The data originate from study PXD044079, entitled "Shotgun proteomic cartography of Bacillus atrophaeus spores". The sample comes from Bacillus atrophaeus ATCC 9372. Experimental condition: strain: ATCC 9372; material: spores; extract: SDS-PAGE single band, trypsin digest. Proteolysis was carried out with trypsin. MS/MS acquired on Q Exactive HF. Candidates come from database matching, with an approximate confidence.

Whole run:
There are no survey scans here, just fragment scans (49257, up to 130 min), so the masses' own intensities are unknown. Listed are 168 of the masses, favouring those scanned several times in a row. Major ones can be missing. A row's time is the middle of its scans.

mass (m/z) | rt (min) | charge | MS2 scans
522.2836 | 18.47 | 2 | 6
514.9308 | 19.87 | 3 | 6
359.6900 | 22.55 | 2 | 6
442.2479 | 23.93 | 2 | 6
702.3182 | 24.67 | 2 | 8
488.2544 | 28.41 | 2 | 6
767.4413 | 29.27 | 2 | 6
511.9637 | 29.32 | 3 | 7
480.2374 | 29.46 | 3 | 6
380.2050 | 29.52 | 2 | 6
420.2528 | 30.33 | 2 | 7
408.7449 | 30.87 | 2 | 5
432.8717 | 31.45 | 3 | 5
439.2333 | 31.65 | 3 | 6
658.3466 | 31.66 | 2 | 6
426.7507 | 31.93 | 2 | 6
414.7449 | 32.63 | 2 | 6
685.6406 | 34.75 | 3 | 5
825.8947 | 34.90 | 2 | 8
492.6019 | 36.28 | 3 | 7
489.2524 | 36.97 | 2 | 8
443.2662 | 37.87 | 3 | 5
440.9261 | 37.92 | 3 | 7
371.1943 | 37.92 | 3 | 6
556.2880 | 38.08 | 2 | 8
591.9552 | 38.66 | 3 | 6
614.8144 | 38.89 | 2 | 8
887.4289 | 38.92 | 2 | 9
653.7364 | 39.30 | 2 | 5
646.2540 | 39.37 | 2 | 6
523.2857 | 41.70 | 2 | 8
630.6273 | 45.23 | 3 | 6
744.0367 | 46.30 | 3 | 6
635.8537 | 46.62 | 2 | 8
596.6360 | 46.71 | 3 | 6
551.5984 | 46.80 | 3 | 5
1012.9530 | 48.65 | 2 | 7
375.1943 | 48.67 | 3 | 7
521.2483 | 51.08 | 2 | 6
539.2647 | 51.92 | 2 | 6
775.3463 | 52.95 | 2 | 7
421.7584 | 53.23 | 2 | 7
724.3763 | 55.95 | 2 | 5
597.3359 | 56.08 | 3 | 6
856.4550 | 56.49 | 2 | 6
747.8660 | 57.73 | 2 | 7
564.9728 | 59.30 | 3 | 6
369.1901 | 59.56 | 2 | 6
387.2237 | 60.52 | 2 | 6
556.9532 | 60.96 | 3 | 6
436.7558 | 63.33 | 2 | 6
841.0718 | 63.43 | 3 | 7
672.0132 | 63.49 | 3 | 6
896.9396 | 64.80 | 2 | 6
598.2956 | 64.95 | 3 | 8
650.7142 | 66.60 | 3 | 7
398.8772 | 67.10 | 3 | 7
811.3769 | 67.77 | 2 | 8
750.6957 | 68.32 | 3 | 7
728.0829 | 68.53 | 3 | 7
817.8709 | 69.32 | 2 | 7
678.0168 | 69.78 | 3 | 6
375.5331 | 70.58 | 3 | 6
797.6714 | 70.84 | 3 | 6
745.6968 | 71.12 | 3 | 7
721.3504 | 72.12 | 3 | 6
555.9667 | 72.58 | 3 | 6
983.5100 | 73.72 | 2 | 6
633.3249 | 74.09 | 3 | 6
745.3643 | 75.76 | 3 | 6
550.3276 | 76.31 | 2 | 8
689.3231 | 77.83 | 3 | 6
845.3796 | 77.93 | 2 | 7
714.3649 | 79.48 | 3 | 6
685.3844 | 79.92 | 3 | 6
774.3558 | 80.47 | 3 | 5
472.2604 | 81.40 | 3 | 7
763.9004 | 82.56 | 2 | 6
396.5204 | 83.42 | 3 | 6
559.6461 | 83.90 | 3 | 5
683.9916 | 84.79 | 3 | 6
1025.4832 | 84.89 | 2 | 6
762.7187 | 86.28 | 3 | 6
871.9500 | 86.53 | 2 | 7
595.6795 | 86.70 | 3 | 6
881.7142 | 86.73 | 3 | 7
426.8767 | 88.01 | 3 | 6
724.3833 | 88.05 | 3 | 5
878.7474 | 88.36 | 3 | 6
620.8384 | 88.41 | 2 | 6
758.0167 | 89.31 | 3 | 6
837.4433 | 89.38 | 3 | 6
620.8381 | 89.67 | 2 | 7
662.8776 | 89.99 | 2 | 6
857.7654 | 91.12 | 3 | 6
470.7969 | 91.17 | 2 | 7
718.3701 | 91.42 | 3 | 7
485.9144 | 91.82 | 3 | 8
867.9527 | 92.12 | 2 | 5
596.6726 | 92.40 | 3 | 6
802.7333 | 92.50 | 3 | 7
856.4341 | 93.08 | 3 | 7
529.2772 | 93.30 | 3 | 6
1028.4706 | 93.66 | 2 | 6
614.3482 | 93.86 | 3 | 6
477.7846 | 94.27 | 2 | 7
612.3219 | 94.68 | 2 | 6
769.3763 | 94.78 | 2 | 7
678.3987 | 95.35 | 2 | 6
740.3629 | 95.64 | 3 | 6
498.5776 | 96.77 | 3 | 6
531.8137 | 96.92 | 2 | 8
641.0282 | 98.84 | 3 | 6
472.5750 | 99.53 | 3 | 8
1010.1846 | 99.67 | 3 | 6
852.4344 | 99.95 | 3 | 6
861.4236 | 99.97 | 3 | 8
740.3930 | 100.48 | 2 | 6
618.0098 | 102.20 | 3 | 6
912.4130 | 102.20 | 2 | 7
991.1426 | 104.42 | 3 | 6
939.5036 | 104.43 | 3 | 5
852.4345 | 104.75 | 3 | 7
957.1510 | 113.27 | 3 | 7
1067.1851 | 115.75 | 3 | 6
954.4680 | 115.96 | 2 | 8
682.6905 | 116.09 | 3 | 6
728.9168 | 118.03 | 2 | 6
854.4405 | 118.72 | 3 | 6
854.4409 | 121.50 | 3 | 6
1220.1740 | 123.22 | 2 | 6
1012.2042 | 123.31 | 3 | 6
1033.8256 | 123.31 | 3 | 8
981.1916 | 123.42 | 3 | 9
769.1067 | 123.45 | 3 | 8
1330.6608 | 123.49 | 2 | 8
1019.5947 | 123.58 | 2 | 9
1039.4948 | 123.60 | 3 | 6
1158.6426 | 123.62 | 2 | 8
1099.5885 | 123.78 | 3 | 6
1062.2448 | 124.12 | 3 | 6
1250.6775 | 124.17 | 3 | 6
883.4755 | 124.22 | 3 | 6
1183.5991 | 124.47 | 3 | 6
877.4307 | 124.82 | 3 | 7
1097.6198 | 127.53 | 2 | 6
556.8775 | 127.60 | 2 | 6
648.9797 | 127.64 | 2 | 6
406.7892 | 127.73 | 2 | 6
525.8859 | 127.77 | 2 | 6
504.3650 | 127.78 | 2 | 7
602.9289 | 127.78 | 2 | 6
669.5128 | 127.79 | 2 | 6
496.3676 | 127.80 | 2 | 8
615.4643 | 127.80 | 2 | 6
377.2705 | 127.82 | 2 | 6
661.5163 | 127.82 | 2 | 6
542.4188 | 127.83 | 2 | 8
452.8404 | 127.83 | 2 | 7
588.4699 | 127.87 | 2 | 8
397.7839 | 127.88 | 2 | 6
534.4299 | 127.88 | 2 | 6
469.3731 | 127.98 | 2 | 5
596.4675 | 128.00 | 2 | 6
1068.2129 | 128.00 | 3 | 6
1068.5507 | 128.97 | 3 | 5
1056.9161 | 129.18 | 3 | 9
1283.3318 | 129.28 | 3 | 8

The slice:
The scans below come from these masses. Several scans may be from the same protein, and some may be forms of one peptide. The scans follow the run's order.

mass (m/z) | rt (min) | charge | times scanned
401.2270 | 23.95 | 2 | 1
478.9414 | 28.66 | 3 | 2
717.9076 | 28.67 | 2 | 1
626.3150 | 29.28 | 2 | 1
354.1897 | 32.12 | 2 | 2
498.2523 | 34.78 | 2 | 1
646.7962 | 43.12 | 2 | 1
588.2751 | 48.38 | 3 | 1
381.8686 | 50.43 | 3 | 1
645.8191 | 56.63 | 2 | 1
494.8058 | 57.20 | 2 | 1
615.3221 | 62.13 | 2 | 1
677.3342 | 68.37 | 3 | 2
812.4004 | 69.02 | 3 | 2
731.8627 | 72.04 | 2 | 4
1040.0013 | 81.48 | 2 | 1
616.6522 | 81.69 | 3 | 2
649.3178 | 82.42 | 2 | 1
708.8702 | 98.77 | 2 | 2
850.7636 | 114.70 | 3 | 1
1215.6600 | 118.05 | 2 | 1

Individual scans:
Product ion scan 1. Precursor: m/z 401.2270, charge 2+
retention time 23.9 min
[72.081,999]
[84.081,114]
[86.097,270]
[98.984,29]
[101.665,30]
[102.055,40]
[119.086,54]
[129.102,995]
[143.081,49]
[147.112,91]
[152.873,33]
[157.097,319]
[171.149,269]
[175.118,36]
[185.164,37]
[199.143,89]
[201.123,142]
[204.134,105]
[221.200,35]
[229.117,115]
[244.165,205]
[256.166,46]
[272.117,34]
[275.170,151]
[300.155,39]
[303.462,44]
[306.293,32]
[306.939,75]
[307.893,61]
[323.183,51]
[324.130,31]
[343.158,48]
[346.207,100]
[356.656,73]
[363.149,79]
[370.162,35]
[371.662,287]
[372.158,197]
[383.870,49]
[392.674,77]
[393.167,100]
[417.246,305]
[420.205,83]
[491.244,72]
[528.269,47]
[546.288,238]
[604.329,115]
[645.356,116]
Top candidate: GVVEAAAGK (confidence 99%)
Fragment assignments:
72.081 → Imm-V
84.081 → Imm-K-NH3
102.055 → Imm-E
129.102 → a2
143.081 → int AA
147.112 → y1
157.097 → b2
171.149 → int VV-CO
199.143 → int VV
201.123 → int VE-CO
204.134 → y2
229.117 → int VE
256.166 → b3
275.170 → y3
300.155 → int VEA
323.183 → y7++
343.158 → int EAAA
346.207 → y4
417.246 → y5
528.269 → y6-H2O
546.288 → y6
645.356 → y7

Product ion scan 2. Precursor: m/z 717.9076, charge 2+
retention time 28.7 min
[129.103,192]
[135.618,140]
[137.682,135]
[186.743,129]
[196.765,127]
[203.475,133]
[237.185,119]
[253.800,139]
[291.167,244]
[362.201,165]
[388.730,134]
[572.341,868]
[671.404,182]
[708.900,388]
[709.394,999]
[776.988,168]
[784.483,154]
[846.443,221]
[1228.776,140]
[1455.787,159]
Top candidate: QKQEHLVPLASGK (confidence 90%)
Fragment assignments:
129.103 → y1-H2O
291.167 → y3
362.201 → y4
572.341 → y6
671.404 → y7
708.900 → prec-H2O++
709.394 → prec-NH3++
784.483 → y8
846.443 → b7-NH3

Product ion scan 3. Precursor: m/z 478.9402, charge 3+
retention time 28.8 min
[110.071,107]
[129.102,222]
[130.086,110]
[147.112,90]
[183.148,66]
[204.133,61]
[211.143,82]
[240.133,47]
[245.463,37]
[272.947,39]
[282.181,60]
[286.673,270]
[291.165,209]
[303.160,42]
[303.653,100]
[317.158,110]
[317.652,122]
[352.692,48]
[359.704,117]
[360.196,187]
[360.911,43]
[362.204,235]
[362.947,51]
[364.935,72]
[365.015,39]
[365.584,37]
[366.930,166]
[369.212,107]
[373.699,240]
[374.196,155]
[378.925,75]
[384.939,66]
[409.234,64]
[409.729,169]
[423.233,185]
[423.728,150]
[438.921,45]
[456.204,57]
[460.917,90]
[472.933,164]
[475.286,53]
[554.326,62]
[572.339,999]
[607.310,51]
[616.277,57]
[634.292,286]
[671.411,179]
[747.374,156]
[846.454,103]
Same neutral mass as scan 2, in a different charge state and at about the same time. Recurring here: scan 2's y3, y4, y6 and y7.
Top candidate: QKQEHLVPLASGK (confidence 99%)
Fragment assignments:
110.071 → Imm-H
129.102 → y1-H2O
130.086 → y1-NH3
147.112 → y1
183.148 → int PL-CO
204.133 → y2
211.143 → int PL
240.133 → b2-NH3
282.181 → int PLA
286.673 → y6++
291.165 → y3
317.158 → b5-H2O++
317.652 → b5-NH3++
362.204 → y4
369.212 → int PLAS
373.699 → b6-H2O++
374.196 → b6-NH3++
423.233 → b7-H2O++
423.728 → b7-NH3++
472.933 → prec-H2O+++
475.286 → y5
554.326 → y6-H2O
572.339 → y6
634.292 → b5-NH3
671.411 → y7
747.374 → b6-NH3

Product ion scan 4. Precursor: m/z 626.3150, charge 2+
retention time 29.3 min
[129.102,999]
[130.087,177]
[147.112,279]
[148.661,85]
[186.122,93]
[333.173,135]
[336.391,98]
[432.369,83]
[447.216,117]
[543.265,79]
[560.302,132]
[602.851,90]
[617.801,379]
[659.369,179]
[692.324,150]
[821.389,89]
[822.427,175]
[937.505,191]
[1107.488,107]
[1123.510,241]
Top candidate: KGDEYVINGEK (confidence 99%)
Fragment assignments:
129.102 → y1-H2O
130.087 → y1-NH3
147.112 → y1
186.122 → b2
333.173 → y3
447.216 → y4
543.265 → y5-NH3
560.302 → y5
617.801 → prec-NH3++
659.369 → y6
692.324 → b6
822.427 → y7
1123.510 → y10

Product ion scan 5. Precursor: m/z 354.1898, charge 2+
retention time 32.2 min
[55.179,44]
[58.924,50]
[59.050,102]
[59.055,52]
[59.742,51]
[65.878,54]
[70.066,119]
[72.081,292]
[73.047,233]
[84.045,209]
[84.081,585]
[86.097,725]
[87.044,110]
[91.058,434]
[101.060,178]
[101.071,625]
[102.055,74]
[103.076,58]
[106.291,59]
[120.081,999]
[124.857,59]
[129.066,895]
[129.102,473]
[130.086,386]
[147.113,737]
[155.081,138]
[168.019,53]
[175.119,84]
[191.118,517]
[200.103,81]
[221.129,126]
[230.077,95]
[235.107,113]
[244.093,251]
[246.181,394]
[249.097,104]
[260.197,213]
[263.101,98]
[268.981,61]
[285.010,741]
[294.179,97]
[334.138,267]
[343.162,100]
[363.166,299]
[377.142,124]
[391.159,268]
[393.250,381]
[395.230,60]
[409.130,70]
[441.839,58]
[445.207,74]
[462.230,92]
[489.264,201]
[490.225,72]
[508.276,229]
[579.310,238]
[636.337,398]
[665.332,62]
Top candidate: AGADFVK (confidence 99%)
Fragment assignments:
72.081 → Imm-V
84.081 → Imm-K-NH3
101.071 → a2
120.081 → Imm-F
129.066 → b2
129.102 → y1-H2O
130.086 → y1-NH3
147.113 → y1
200.103 → b3
235.107 → int DF-CO
244.093 → int GAD
246.181 → y2
263.101 → int DF
334.138 → int ADF
391.159 → int GADF
393.250 → y3
508.276 → y4
579.310 → y5
636.337 → y6

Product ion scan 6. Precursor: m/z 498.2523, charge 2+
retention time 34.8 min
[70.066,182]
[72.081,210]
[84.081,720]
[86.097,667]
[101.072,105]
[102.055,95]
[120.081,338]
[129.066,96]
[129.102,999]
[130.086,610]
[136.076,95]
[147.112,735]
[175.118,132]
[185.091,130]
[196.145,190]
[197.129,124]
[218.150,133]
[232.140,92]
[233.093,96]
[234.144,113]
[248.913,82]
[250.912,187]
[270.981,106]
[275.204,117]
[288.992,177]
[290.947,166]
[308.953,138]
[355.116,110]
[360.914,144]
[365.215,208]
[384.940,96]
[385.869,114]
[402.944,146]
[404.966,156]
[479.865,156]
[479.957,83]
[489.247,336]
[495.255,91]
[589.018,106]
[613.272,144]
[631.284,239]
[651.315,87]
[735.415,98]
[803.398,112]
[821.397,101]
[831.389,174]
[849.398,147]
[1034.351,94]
Top candidate: EMVRDFAK (confidence 75%)
Fragment assignments:
72.081 → Imm-V
84.081 → Imm-K-NH3
102.055 → a1
120.081 → Imm-F
129.102 → y1-H2O
130.086 → y1-NH3
147.112 → y1
218.150 → y2
233.093 → a2
365.215 → y3
489.247 → prec-H2O++
613.272 → b5-H2O
631.284 → b5
735.415 → y6
821.397 → a7
831.389 → b7-H2O
849.398 → b7

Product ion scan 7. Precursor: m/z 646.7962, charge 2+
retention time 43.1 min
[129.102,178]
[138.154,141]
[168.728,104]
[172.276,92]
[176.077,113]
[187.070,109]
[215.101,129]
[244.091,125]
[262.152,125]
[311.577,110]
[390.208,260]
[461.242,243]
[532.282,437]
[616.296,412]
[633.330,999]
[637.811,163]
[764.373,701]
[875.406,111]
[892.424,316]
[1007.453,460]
Top candidate: ADVDQMTAAGASR (confidence 99%)
Fragment assignments:
187.070 → b2
215.101 → int DV
244.091 → int DQ
262.152 → y2
390.208 → y4
461.242 → y5
532.282 → y6
616.296 → y7-NH3
633.330 → y7
764.373 → y8
875.406 → y9-NH3
892.424 → y9
1007.453 → y10

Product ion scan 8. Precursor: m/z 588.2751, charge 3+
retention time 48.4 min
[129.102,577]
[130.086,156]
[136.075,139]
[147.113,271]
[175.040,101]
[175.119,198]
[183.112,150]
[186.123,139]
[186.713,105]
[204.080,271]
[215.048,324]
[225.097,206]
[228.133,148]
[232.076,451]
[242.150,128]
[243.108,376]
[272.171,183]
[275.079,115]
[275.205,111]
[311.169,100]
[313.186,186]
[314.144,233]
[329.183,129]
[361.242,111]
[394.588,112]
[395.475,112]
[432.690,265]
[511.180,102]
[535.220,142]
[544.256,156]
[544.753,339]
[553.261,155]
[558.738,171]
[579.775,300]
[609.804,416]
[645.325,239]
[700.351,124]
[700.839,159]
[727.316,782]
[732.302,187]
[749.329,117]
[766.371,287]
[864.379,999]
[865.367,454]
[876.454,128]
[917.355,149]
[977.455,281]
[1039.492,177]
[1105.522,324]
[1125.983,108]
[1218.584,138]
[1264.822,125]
Top candidate: AC[Carbamidomethyl]NQAIQIHGGSGYMR (confidence 99%)
Fragment assignments:
136.075 → Imm-Y
175.119 → y1
204.080 → a2
232.076 → b2
242.150 → int IQ
243.108 → int NQ
275.079 → int C[Carbamidomethyl]N
313.186 → int QAI
314.144 → int NQA
432.690 → y8++
544.256 → y10-H2O++
544.753 → y10-NH3++
553.261 → y10++
609.804 → y11++
645.325 → y12++
700.351 → y13-H2O++
700.839 → y13-NH3++
727.316 → y7
766.371 → y14++
864.379 → y8
977.455 → y9
1105.522 → y10
1218.584 → y11

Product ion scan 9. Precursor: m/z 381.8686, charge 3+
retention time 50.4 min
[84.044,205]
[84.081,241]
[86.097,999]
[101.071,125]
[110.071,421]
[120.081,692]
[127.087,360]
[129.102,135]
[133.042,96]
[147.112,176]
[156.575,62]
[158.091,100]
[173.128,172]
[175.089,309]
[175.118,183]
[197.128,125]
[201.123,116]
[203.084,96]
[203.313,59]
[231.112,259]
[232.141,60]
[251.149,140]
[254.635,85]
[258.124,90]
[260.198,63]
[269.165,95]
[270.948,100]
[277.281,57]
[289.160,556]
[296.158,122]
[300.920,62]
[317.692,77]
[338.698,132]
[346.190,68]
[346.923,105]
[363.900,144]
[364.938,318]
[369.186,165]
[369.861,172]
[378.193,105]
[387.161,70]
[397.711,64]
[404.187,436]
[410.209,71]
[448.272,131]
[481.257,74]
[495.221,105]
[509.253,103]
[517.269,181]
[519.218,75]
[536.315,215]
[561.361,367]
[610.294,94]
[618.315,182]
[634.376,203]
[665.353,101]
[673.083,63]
Top candidate: QFLHTLDGGR (confidence 99%)
Fragment assignments:
84.044 → Imm-Q-NH3
86.097 → Imm-L/I
101.071 → a1
110.071 → Imm-H
120.081 → Imm-F
158.091 → y1-NH3
175.118 → y1
232.141 → y2
251.149 → int LH
254.635 → b4-H2O++
258.124 → b2-H2O
289.160 → y3
369.186 → y7-H2O++
378.193 → y7++
387.161 → y4-NH3
404.187 → y4
509.253 → b4-NH3
517.269 → y5
610.294 → b5-NH3
618.315 → y6

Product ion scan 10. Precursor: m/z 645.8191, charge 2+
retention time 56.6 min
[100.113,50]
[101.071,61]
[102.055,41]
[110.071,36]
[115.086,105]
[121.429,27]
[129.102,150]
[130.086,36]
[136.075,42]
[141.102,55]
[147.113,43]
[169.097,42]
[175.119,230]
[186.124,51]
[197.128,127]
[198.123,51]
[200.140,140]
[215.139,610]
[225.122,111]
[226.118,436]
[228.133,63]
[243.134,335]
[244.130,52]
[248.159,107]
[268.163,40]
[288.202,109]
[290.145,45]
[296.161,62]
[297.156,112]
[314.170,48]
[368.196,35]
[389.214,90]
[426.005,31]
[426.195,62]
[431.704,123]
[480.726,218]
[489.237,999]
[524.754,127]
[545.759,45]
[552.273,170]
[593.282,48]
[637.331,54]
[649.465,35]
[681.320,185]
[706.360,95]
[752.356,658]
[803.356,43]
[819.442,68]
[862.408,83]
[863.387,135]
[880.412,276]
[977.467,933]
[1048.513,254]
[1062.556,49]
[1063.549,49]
Top candidate: EIAPQAEYVDR (confidence 99%)
Fragment assignments:
101.071 → Imm-Q
102.055 → a1
136.075 → Imm-Y
141.102 → int AP-CO
169.097 → int AP
175.119 → y1
198.123 → int PQ-CO
215.139 → a2
225.122 → b2-H2O
226.118 → int PQ
243.134 → b2
290.145 → y2
296.161 → b3-H2O
297.156 → int APQ
314.170 → b3
389.214 → y3
426.195 → int PQAE
431.704 → y7-H2O++
480.726 → y8-NH3++
489.237 → y8++
524.754 → y9++
552.273 → y4
681.320 → y5
752.356 → y6
862.408 → y7-H2O
863.387 → y7-NH3
880.412 → y7
977.467 → y8
1048.513 → y9

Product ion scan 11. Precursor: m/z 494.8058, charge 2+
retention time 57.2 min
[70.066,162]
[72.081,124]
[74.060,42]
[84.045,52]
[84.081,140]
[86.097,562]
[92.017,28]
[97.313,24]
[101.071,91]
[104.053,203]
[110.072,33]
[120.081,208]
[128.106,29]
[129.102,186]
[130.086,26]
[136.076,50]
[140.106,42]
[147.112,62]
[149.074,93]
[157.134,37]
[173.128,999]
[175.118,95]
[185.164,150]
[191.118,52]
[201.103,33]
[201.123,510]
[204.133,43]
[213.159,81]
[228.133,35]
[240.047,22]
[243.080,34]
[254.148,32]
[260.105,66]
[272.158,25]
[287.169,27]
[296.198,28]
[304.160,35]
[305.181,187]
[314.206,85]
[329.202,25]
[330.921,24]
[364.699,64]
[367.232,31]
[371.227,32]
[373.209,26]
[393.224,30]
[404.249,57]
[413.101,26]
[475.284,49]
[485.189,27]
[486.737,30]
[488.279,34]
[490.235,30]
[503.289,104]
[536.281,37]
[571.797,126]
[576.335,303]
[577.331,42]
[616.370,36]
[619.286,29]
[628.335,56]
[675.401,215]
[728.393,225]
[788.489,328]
Top candidate: TVIVTAVTGK (confidence 99%)
Fragment assignments:
72.081 → Imm-V
74.060 → a1
84.081 → Imm-K-NH3
86.097 → Imm-L/I
129.102 → y1-H2O
130.086 → y1-NH3
147.112 → y1
173.128 → a2
185.164 → int VI-CO
201.123 → b2
204.133 → y2
213.159 → int VI
254.148 → int VTA-H2O
272.158 → int VTA
287.169 → y3-H2O
296.198 → b3-H2O
305.181 → y3
314.206 → b3
329.202 → y7-H2O++
371.227 → int VTAV
373.209 → int TAVT
404.249 → y4
475.284 → y5
576.335 → y6
675.401 → y7
788.489 → y8

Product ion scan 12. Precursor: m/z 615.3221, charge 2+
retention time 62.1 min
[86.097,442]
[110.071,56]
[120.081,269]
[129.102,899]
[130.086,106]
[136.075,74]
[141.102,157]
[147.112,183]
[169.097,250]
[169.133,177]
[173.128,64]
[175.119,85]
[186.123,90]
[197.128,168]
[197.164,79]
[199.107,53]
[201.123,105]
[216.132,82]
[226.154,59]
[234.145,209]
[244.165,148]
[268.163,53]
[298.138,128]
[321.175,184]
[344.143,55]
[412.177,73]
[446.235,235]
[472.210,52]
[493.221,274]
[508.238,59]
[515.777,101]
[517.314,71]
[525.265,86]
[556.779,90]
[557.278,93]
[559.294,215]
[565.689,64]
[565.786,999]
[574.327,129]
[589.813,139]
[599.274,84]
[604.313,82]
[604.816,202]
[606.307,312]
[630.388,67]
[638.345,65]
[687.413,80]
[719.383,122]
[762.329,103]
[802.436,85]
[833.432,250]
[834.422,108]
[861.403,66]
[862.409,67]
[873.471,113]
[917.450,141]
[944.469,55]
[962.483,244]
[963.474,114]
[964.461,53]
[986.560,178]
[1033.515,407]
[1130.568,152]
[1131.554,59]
Top candidate: VPAENLLGDSSK (confidence 99%)
Fragment assignments:
86.097 → Imm-L/I
129.102 → y1-H2O
130.086 → y1-NH3
141.102 → int PA-CO
147.112 → y1
169.097 → int PA
169.133 → a2
197.128 → b2
216.132 → y2-H2O
234.145 → y2
268.163 → b3
298.138 → int PAE
321.175 → y3
493.221 → y5
525.265 → int PAENL
556.779 → y11-H2O++
557.278 → y11-NH3++
565.786 → y11++
606.307 → y6
638.345 → int PAENLL
719.383 → y7
833.432 → y8
944.469 → y9-H2O
962.483 → y9
1033.515 → y10
1130.568 → y11

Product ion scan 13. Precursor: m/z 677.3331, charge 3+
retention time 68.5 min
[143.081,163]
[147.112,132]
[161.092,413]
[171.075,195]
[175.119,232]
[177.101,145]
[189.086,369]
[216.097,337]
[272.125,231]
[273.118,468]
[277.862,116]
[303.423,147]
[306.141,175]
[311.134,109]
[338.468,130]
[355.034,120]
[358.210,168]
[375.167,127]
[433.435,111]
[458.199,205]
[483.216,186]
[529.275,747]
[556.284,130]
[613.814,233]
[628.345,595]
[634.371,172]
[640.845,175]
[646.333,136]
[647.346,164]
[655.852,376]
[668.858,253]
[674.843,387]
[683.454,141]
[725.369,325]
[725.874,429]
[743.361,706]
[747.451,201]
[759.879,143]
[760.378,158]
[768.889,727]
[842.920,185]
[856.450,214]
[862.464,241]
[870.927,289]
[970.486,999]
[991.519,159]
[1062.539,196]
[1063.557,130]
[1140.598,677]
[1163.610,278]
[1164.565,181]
Top candidate: TSTGFSTGGATAEDIALM[Oxidation]RK (confidence 99%)
Fragment assignments:
147.112 → y1
161.092 → a2
171.075 → b2-H2O
189.086 → b2
216.097 → int TGG
272.125 → b3-H2O
306.141 → int TGF
634.371 → y5
646.333 → y12++
674.843 → y13++
683.454 → y6-CH4SO
725.369 → y14++
725.874 → y14++ iso1
747.451 → y6
759.879 → y15-H2O++
760.378 → y15-NH3++
768.889 → y15++
870.927 → y17++
991.519 → y8
1163.610 → y10

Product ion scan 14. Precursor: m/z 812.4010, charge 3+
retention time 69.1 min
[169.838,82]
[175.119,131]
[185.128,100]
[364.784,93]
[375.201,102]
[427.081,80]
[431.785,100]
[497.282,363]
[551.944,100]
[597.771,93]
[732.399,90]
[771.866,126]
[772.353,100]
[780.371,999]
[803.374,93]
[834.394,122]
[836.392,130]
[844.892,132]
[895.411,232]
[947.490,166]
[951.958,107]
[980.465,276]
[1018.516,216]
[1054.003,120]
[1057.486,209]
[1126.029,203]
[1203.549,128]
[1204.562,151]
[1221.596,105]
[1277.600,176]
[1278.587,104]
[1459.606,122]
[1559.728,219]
Top candidate: ALGSFGLTEPNAGSDAGGTQTKAER (confidence 99%)
Fragment assignments:
175.119 → y1
185.128 → b2
375.201 → y3
732.399 → y6
771.866 → y16-NH3++
780.371 → y16++
836.392 → y17-NH3++
844.892 → y17++
895.411 → y18++
947.490 → y9
951.958 → y19++
980.465 → y20++
1018.516 → y10
1054.003 → y21++
1126.029 → y23++
1203.549 → y12-NH3
1204.562 → y12-NH3 iso1
1277.600 → y13
1559.728 → y16

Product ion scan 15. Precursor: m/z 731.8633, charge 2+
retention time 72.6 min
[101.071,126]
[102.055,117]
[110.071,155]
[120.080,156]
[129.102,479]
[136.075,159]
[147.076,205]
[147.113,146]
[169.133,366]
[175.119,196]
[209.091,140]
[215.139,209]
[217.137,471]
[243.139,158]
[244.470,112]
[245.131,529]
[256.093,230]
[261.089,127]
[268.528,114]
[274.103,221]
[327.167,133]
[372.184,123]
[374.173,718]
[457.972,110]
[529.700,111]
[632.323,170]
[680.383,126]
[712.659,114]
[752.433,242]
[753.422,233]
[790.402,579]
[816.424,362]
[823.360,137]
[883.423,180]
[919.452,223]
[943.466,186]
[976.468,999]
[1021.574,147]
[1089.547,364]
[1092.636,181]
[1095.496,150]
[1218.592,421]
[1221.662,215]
Top candidate: LMEIGEGTSEIQR (confidence 99%)
Fragment assignments:
101.071 → Imm-Q
102.055 → Imm-E
175.119 → y1
217.137 → a2
245.131 → b2
261.089 → int ME
374.173 → b3
790.402 → y7
919.452 → y8
976.468 → y9
1089.547 → y10
1218.592 → y11

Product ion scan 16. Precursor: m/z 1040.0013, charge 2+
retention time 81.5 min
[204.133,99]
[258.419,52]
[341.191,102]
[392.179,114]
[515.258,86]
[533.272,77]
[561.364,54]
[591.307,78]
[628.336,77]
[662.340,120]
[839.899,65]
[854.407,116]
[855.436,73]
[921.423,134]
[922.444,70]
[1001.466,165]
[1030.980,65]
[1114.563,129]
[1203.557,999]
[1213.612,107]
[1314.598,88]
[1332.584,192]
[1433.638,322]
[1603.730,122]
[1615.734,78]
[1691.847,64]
Relative to scan 14, this peptide measures about 356.19 Da lighter. Moved by the same mass: that scan's y9 to 591.307 (y6 here), y13 to 921.423 (y10 here), y16 to 1203.557 (y13 here).
Top candidate: ALGSFGLTEPNAGSDAGGTQTK (confidence 90%)
Fragment assignments:
515.258 → b6-H2O
533.272 → b6
591.307 → y6
628.336 → b7-H2O
662.340 → y7
921.423 → y10
1030.980 → prec-H2O++
1203.557 → y13
1314.598 → y14-H2O
1332.584 → y14
1433.638 → y15
1603.730 → y17
Probable co-eluting peptide: LYDATDGEVLFNGENVHGK (2+, m/z 1039.50): y2 204.133, y3 341.191, b3 392.179, y8 854.407, y9 1001.466, y10 1114.563

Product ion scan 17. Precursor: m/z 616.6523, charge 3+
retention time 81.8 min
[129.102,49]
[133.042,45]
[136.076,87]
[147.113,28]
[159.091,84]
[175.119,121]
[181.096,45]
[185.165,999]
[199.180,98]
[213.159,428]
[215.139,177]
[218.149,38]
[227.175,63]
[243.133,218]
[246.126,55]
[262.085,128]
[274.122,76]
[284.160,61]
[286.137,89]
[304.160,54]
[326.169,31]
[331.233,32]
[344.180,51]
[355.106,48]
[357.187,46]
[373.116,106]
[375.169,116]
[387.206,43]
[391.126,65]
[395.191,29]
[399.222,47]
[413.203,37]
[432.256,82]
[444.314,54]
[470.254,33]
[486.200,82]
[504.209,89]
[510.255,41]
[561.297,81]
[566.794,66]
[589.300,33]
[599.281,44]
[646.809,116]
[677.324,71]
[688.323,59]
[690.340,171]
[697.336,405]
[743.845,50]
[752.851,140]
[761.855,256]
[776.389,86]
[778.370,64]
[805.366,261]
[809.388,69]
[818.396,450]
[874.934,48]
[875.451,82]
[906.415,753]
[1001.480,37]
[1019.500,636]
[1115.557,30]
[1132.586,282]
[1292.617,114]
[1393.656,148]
Top candidate: VIIETC[Carbamidomethyl]LLTDEEKER (confidence 99%)
Fragment assignments:
133.042 → Imm-C(cam)
175.119 → y1
185.165 → a2
199.180 → int II-CO
213.159 → b2
215.139 → int LT
227.175 → int II
243.133 → int IE
246.126 → int C[Carbamidomethyl]L-CO
262.085 → int TC[Carbamidomethyl]
274.122 → int C[Carbamidomethyl]L
304.160 → y2
326.169 → int IET-H2O
344.180 → int IET
373.116 → int ETC[Carbamidomethyl]-H2O
375.169 → int TC[Carbamidomethyl]L
387.206 → int C[Carbamidomethyl]LL
391.126 → int ETC[Carbamidomethyl]
432.256 → y3
504.209 → int IETC[Carbamidomethyl]
510.255 → y8++
561.297 → y4
566.794 → y9++
646.809 → y10++
688.323 → y11-H2O++
690.340 → y5
697.336 → y11++
752.851 → y12-H2O++
761.855 → y12++
805.366 → y6
809.388 → y13-H2O++
818.396 → y13++
874.934 → y14++
906.415 → y7
1001.480 → y8-H2O
1019.500 → y8
1115.557 → y9-NH3
1132.586 → y9
1292.617 → y10
1393.656 → y11

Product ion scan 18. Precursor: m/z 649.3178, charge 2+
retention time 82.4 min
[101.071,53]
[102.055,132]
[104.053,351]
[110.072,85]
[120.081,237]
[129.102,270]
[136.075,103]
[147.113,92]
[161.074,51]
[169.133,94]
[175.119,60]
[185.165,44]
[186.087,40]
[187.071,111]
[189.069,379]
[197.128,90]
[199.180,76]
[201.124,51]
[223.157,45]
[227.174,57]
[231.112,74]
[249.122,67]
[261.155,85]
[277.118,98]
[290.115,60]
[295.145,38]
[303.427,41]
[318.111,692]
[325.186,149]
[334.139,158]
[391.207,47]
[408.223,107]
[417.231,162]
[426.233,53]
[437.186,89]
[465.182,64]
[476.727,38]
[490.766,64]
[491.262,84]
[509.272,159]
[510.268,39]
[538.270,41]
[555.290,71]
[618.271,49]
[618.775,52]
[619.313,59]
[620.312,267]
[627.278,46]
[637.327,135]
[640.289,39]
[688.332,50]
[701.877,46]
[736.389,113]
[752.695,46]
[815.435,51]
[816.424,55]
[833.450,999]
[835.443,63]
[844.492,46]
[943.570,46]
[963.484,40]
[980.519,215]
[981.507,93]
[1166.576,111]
Top candidate: MGEFPVQTFNK (confidence 99%)
Fragment assignments:
101.071 → Imm-Q
102.055 → Imm-E
104.053 → Imm-M
120.081 → Imm-F
129.102 → y1-H2O
147.113 → y1
161.074 → a2
169.133 → int PV-CO
187.071 → int GE
189.069 → b2
197.128 → int PV
231.112 → int TF-H2O
249.122 → int TF
261.155 → y2
277.118 → int EF
290.115 → a3
318.111 → b3
325.186 → int PVQ
334.139 → int GEF
408.223 → y3
417.231 → y7++
426.233 → int PVQT
437.186 → a4
465.182 → b4
490.766 → y8++
491.262 → y4-H2O
509.272 → y4
555.290 → y9++
619.313 → y5-H2O
620.312 → y5-NH3
637.327 → y5
736.389 → y6
815.435 → y7-H2O
816.424 → y7-NH3
833.450 → y7
963.484 → y8-NH3
980.519 → y8
1166.576 → y10

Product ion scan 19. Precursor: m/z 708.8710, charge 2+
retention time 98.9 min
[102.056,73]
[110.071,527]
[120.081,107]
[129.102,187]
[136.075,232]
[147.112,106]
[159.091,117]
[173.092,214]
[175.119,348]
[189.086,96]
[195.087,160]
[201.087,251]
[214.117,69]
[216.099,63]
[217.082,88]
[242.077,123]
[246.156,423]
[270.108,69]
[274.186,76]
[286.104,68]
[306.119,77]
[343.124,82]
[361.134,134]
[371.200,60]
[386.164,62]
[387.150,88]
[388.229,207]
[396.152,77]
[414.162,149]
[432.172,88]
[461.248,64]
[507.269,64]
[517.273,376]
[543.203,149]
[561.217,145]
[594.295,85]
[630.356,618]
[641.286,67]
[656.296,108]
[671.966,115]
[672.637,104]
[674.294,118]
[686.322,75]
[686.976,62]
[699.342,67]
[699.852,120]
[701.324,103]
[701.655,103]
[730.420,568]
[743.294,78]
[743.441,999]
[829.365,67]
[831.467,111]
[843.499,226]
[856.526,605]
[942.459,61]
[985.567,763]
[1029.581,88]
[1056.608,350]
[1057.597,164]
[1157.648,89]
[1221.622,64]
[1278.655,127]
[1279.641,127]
Top candidate: GSDTAEILLENVR (confidence 99%)
Fragment assignments:
102.056 → Imm-E
173.092 → int TA
175.119 → y1
189.086 → int DT-CO
201.087 → int AE
214.117 → int NV
217.082 → int DT
242.077 → b3-H2O
274.186 → y2
343.124 → b4-H2O
361.134 → b4
371.200 → y3-NH3
388.229 → y3
414.162 → b5-H2O
432.172 → b5
517.273 → y4
543.203 → b6-H2O
561.217 → b6
630.356 → y5
656.296 → b7-H2O
674.294 → b7
743.441 → y6
856.526 → y7
985.567 → y8
1056.608 → y9
1157.648 → y10

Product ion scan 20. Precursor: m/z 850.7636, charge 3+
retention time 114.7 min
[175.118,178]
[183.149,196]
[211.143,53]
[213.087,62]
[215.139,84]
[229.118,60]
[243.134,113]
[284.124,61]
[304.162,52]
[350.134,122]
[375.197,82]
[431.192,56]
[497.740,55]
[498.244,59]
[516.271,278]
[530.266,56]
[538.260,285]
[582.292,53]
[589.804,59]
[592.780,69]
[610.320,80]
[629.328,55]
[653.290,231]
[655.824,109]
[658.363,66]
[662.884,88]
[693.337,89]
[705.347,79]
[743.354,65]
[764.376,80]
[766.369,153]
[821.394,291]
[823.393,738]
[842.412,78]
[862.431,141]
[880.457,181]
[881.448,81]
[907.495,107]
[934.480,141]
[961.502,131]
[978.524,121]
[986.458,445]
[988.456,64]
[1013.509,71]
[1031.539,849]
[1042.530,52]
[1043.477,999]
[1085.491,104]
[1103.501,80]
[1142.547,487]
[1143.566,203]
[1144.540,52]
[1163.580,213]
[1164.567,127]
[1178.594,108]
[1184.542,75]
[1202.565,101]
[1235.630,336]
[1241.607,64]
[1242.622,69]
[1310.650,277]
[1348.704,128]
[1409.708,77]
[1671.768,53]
Top candidate: ELAGTGVDVC[Carbamidomethyl]TVIGFPLGANTTETK (confidence 99%)
Fragment assignments:
215.139 → a2
243.134 → b2
516.271 → y10++
589.804 → y11++
610.320 → b7-H2O
693.337 → y6
743.354 → b8
764.376 → y7
821.394 → y8
842.412 → b9
934.480 → y9
1013.509 → y10-H2O
1031.539 → y10
1085.491 → b11-H2O
1103.501 → b11
1178.594 → y11
1184.542 → b12-H2O
1202.565 → b12
1235.630 → y12
1348.704 → y13

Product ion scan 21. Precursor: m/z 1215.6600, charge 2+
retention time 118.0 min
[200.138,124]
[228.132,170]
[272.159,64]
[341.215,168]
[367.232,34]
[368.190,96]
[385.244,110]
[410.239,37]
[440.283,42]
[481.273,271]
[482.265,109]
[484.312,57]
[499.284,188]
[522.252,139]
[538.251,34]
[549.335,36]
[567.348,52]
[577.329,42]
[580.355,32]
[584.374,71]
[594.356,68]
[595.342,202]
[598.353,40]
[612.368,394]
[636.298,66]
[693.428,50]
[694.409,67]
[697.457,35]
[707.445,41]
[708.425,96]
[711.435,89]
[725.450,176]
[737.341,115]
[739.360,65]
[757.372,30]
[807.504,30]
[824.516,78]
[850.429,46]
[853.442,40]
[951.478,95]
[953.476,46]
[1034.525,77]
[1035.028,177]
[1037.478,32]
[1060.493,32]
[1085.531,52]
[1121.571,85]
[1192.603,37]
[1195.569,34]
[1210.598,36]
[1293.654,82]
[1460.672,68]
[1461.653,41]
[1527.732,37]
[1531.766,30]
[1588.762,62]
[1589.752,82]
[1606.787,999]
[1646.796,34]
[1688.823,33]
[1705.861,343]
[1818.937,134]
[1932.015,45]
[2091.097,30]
Top candidate: NIISALIVPTDTAGLTITNPYDK (confidence 99%)
Fragment assignments:
200.138 → a2
228.132 → b2
272.159 → int ISA
341.215 → b3
385.244 → int IISA
410.239 → b4-H2O
481.273 → b5-H2O
482.265 → b5-NH3
499.284 → b5
522.252 → y4
584.374 → a6
594.356 → b6-H2O
595.342 → b6-NH3
612.368 → b6
636.298 → y5
697.457 → a7
707.445 → b7-H2O
708.425 → b7-NH3
725.450 → b7
737.341 → y6
824.516 → b8
850.429 → y7
853.442 → y16++
951.478 → y8
1121.571 → y10
1192.603 → y11
1293.654 → y12
1588.762 → y15-H2O
1589.752 → y15-NH3
1606.787 → y15
1688.823 → y16-NH3
1705.861 → y16
1818.937 → y17
1932.015 → y18

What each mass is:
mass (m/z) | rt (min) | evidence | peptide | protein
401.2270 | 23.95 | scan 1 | GVVEAAAGK | deoC
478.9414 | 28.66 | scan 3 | QKQEHLVPLASGK | Acyl-CoA dehydrogenase, short-chain specific (A0ABM5LX68)
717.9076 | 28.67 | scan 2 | QKQEHLVPLASGK | Acyl-CoA dehydrogenase, short-chain specific (A0ABM5LX68)
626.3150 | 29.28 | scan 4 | KGDEYVINGEK | Acyl-CoA dehydrogenase, short-chain specific (A0ABM5LX68)
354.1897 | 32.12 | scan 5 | AGADFVK | deoC
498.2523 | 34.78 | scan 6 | EMVRDFAK (uncertain) | Acyl-CoA dehydrogenase, short-chain specific (A0ABM5LX68), if the peptide is right
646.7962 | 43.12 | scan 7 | ADVDQMTAAGASR | deoC
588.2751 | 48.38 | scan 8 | AC[Carbamidomethyl]NQAIQIHGGSGYMR | Acyl-CoA dehydrogenase, short-chain specific (A0ABM5LX68)
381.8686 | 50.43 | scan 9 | QFLHTLDGGR | Acyl-CoA dehydrogenase, short-chain specific (A0ABM5LX68)
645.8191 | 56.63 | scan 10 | EIAPQAEYVDR | Acyl-CoA dehydrogenase, short-chain specific (A0ABM5LX68)
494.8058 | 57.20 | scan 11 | TVIVTAVTGK | Acyl-CoA dehydrogenase, short-chain specific (A0ABM5LX68)
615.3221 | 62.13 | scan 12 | VPAENLLGDSSK | Acyl-CoA dehydrogenase, short-chain specific (A0ABM5LX68)
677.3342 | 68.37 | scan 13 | TSTGFSTGGATAEDIALM[Oxidation]RK | deoC
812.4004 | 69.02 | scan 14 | ALGSFGLTEPNAGSDAGGTQTKAER | Acyl-CoA dehydrogenase, short-chain specific (A0ABM5LX68)
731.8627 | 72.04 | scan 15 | LMEIGEGTSEIQR | Acyl-CoA dehydrogenase, short-chain specific (A0ABM5LX68)
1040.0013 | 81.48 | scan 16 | ALGSFGLTEPNAGSDAGGTQTK | Acyl-CoA dehydrogenase, short-chain specific (A0ABM5LX68)
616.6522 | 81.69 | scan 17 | VIIETC[Carbamidomethyl]LLTDEEKER | deoC
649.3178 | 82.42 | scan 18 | MGEFPVQTFNK | Acyl-CoA dehydrogenase, short-chain specific (A0ABM5LX68)
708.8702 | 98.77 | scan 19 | GSDTAEILLENVR | Acyl-CoA dehydrogenase, short-chain specific (A0ABM5LX68)
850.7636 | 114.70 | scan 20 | ELAGTGVDVC[Carbamidomethyl]TVIGFPLGANTTETK | deoC
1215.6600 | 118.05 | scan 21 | NIISALIVPTDTAGLTITNPYDK | Acyl-CoA dehydrogenase, short-chain specific (A0ABM5LX68)

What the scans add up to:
- Scans 1, 5, 7, 13, 17 and 20: 6 peptides of Deoxyribose-phosphate aldolase (deoC, A0ABM5M2S3). These scans cover residues 48-72, 110-118, 123-137, 145-171 and 189-201 of its 222 residues.
- Scans 2, 3, 4, 8, 9, 10, 11, 12, 14, 15, 16, 18, 19 and 21: 13 peptides of Acyl-CoA dehydrogenase, short-chain specific (BATR1942_07185, A0ABM5LX68). These scans cover residues 23-44, 106-154, 165-174, 180-202, 207-231, 235-244, 331-346 and 359-371 of its 380 residues. Scan 6 may belong here too.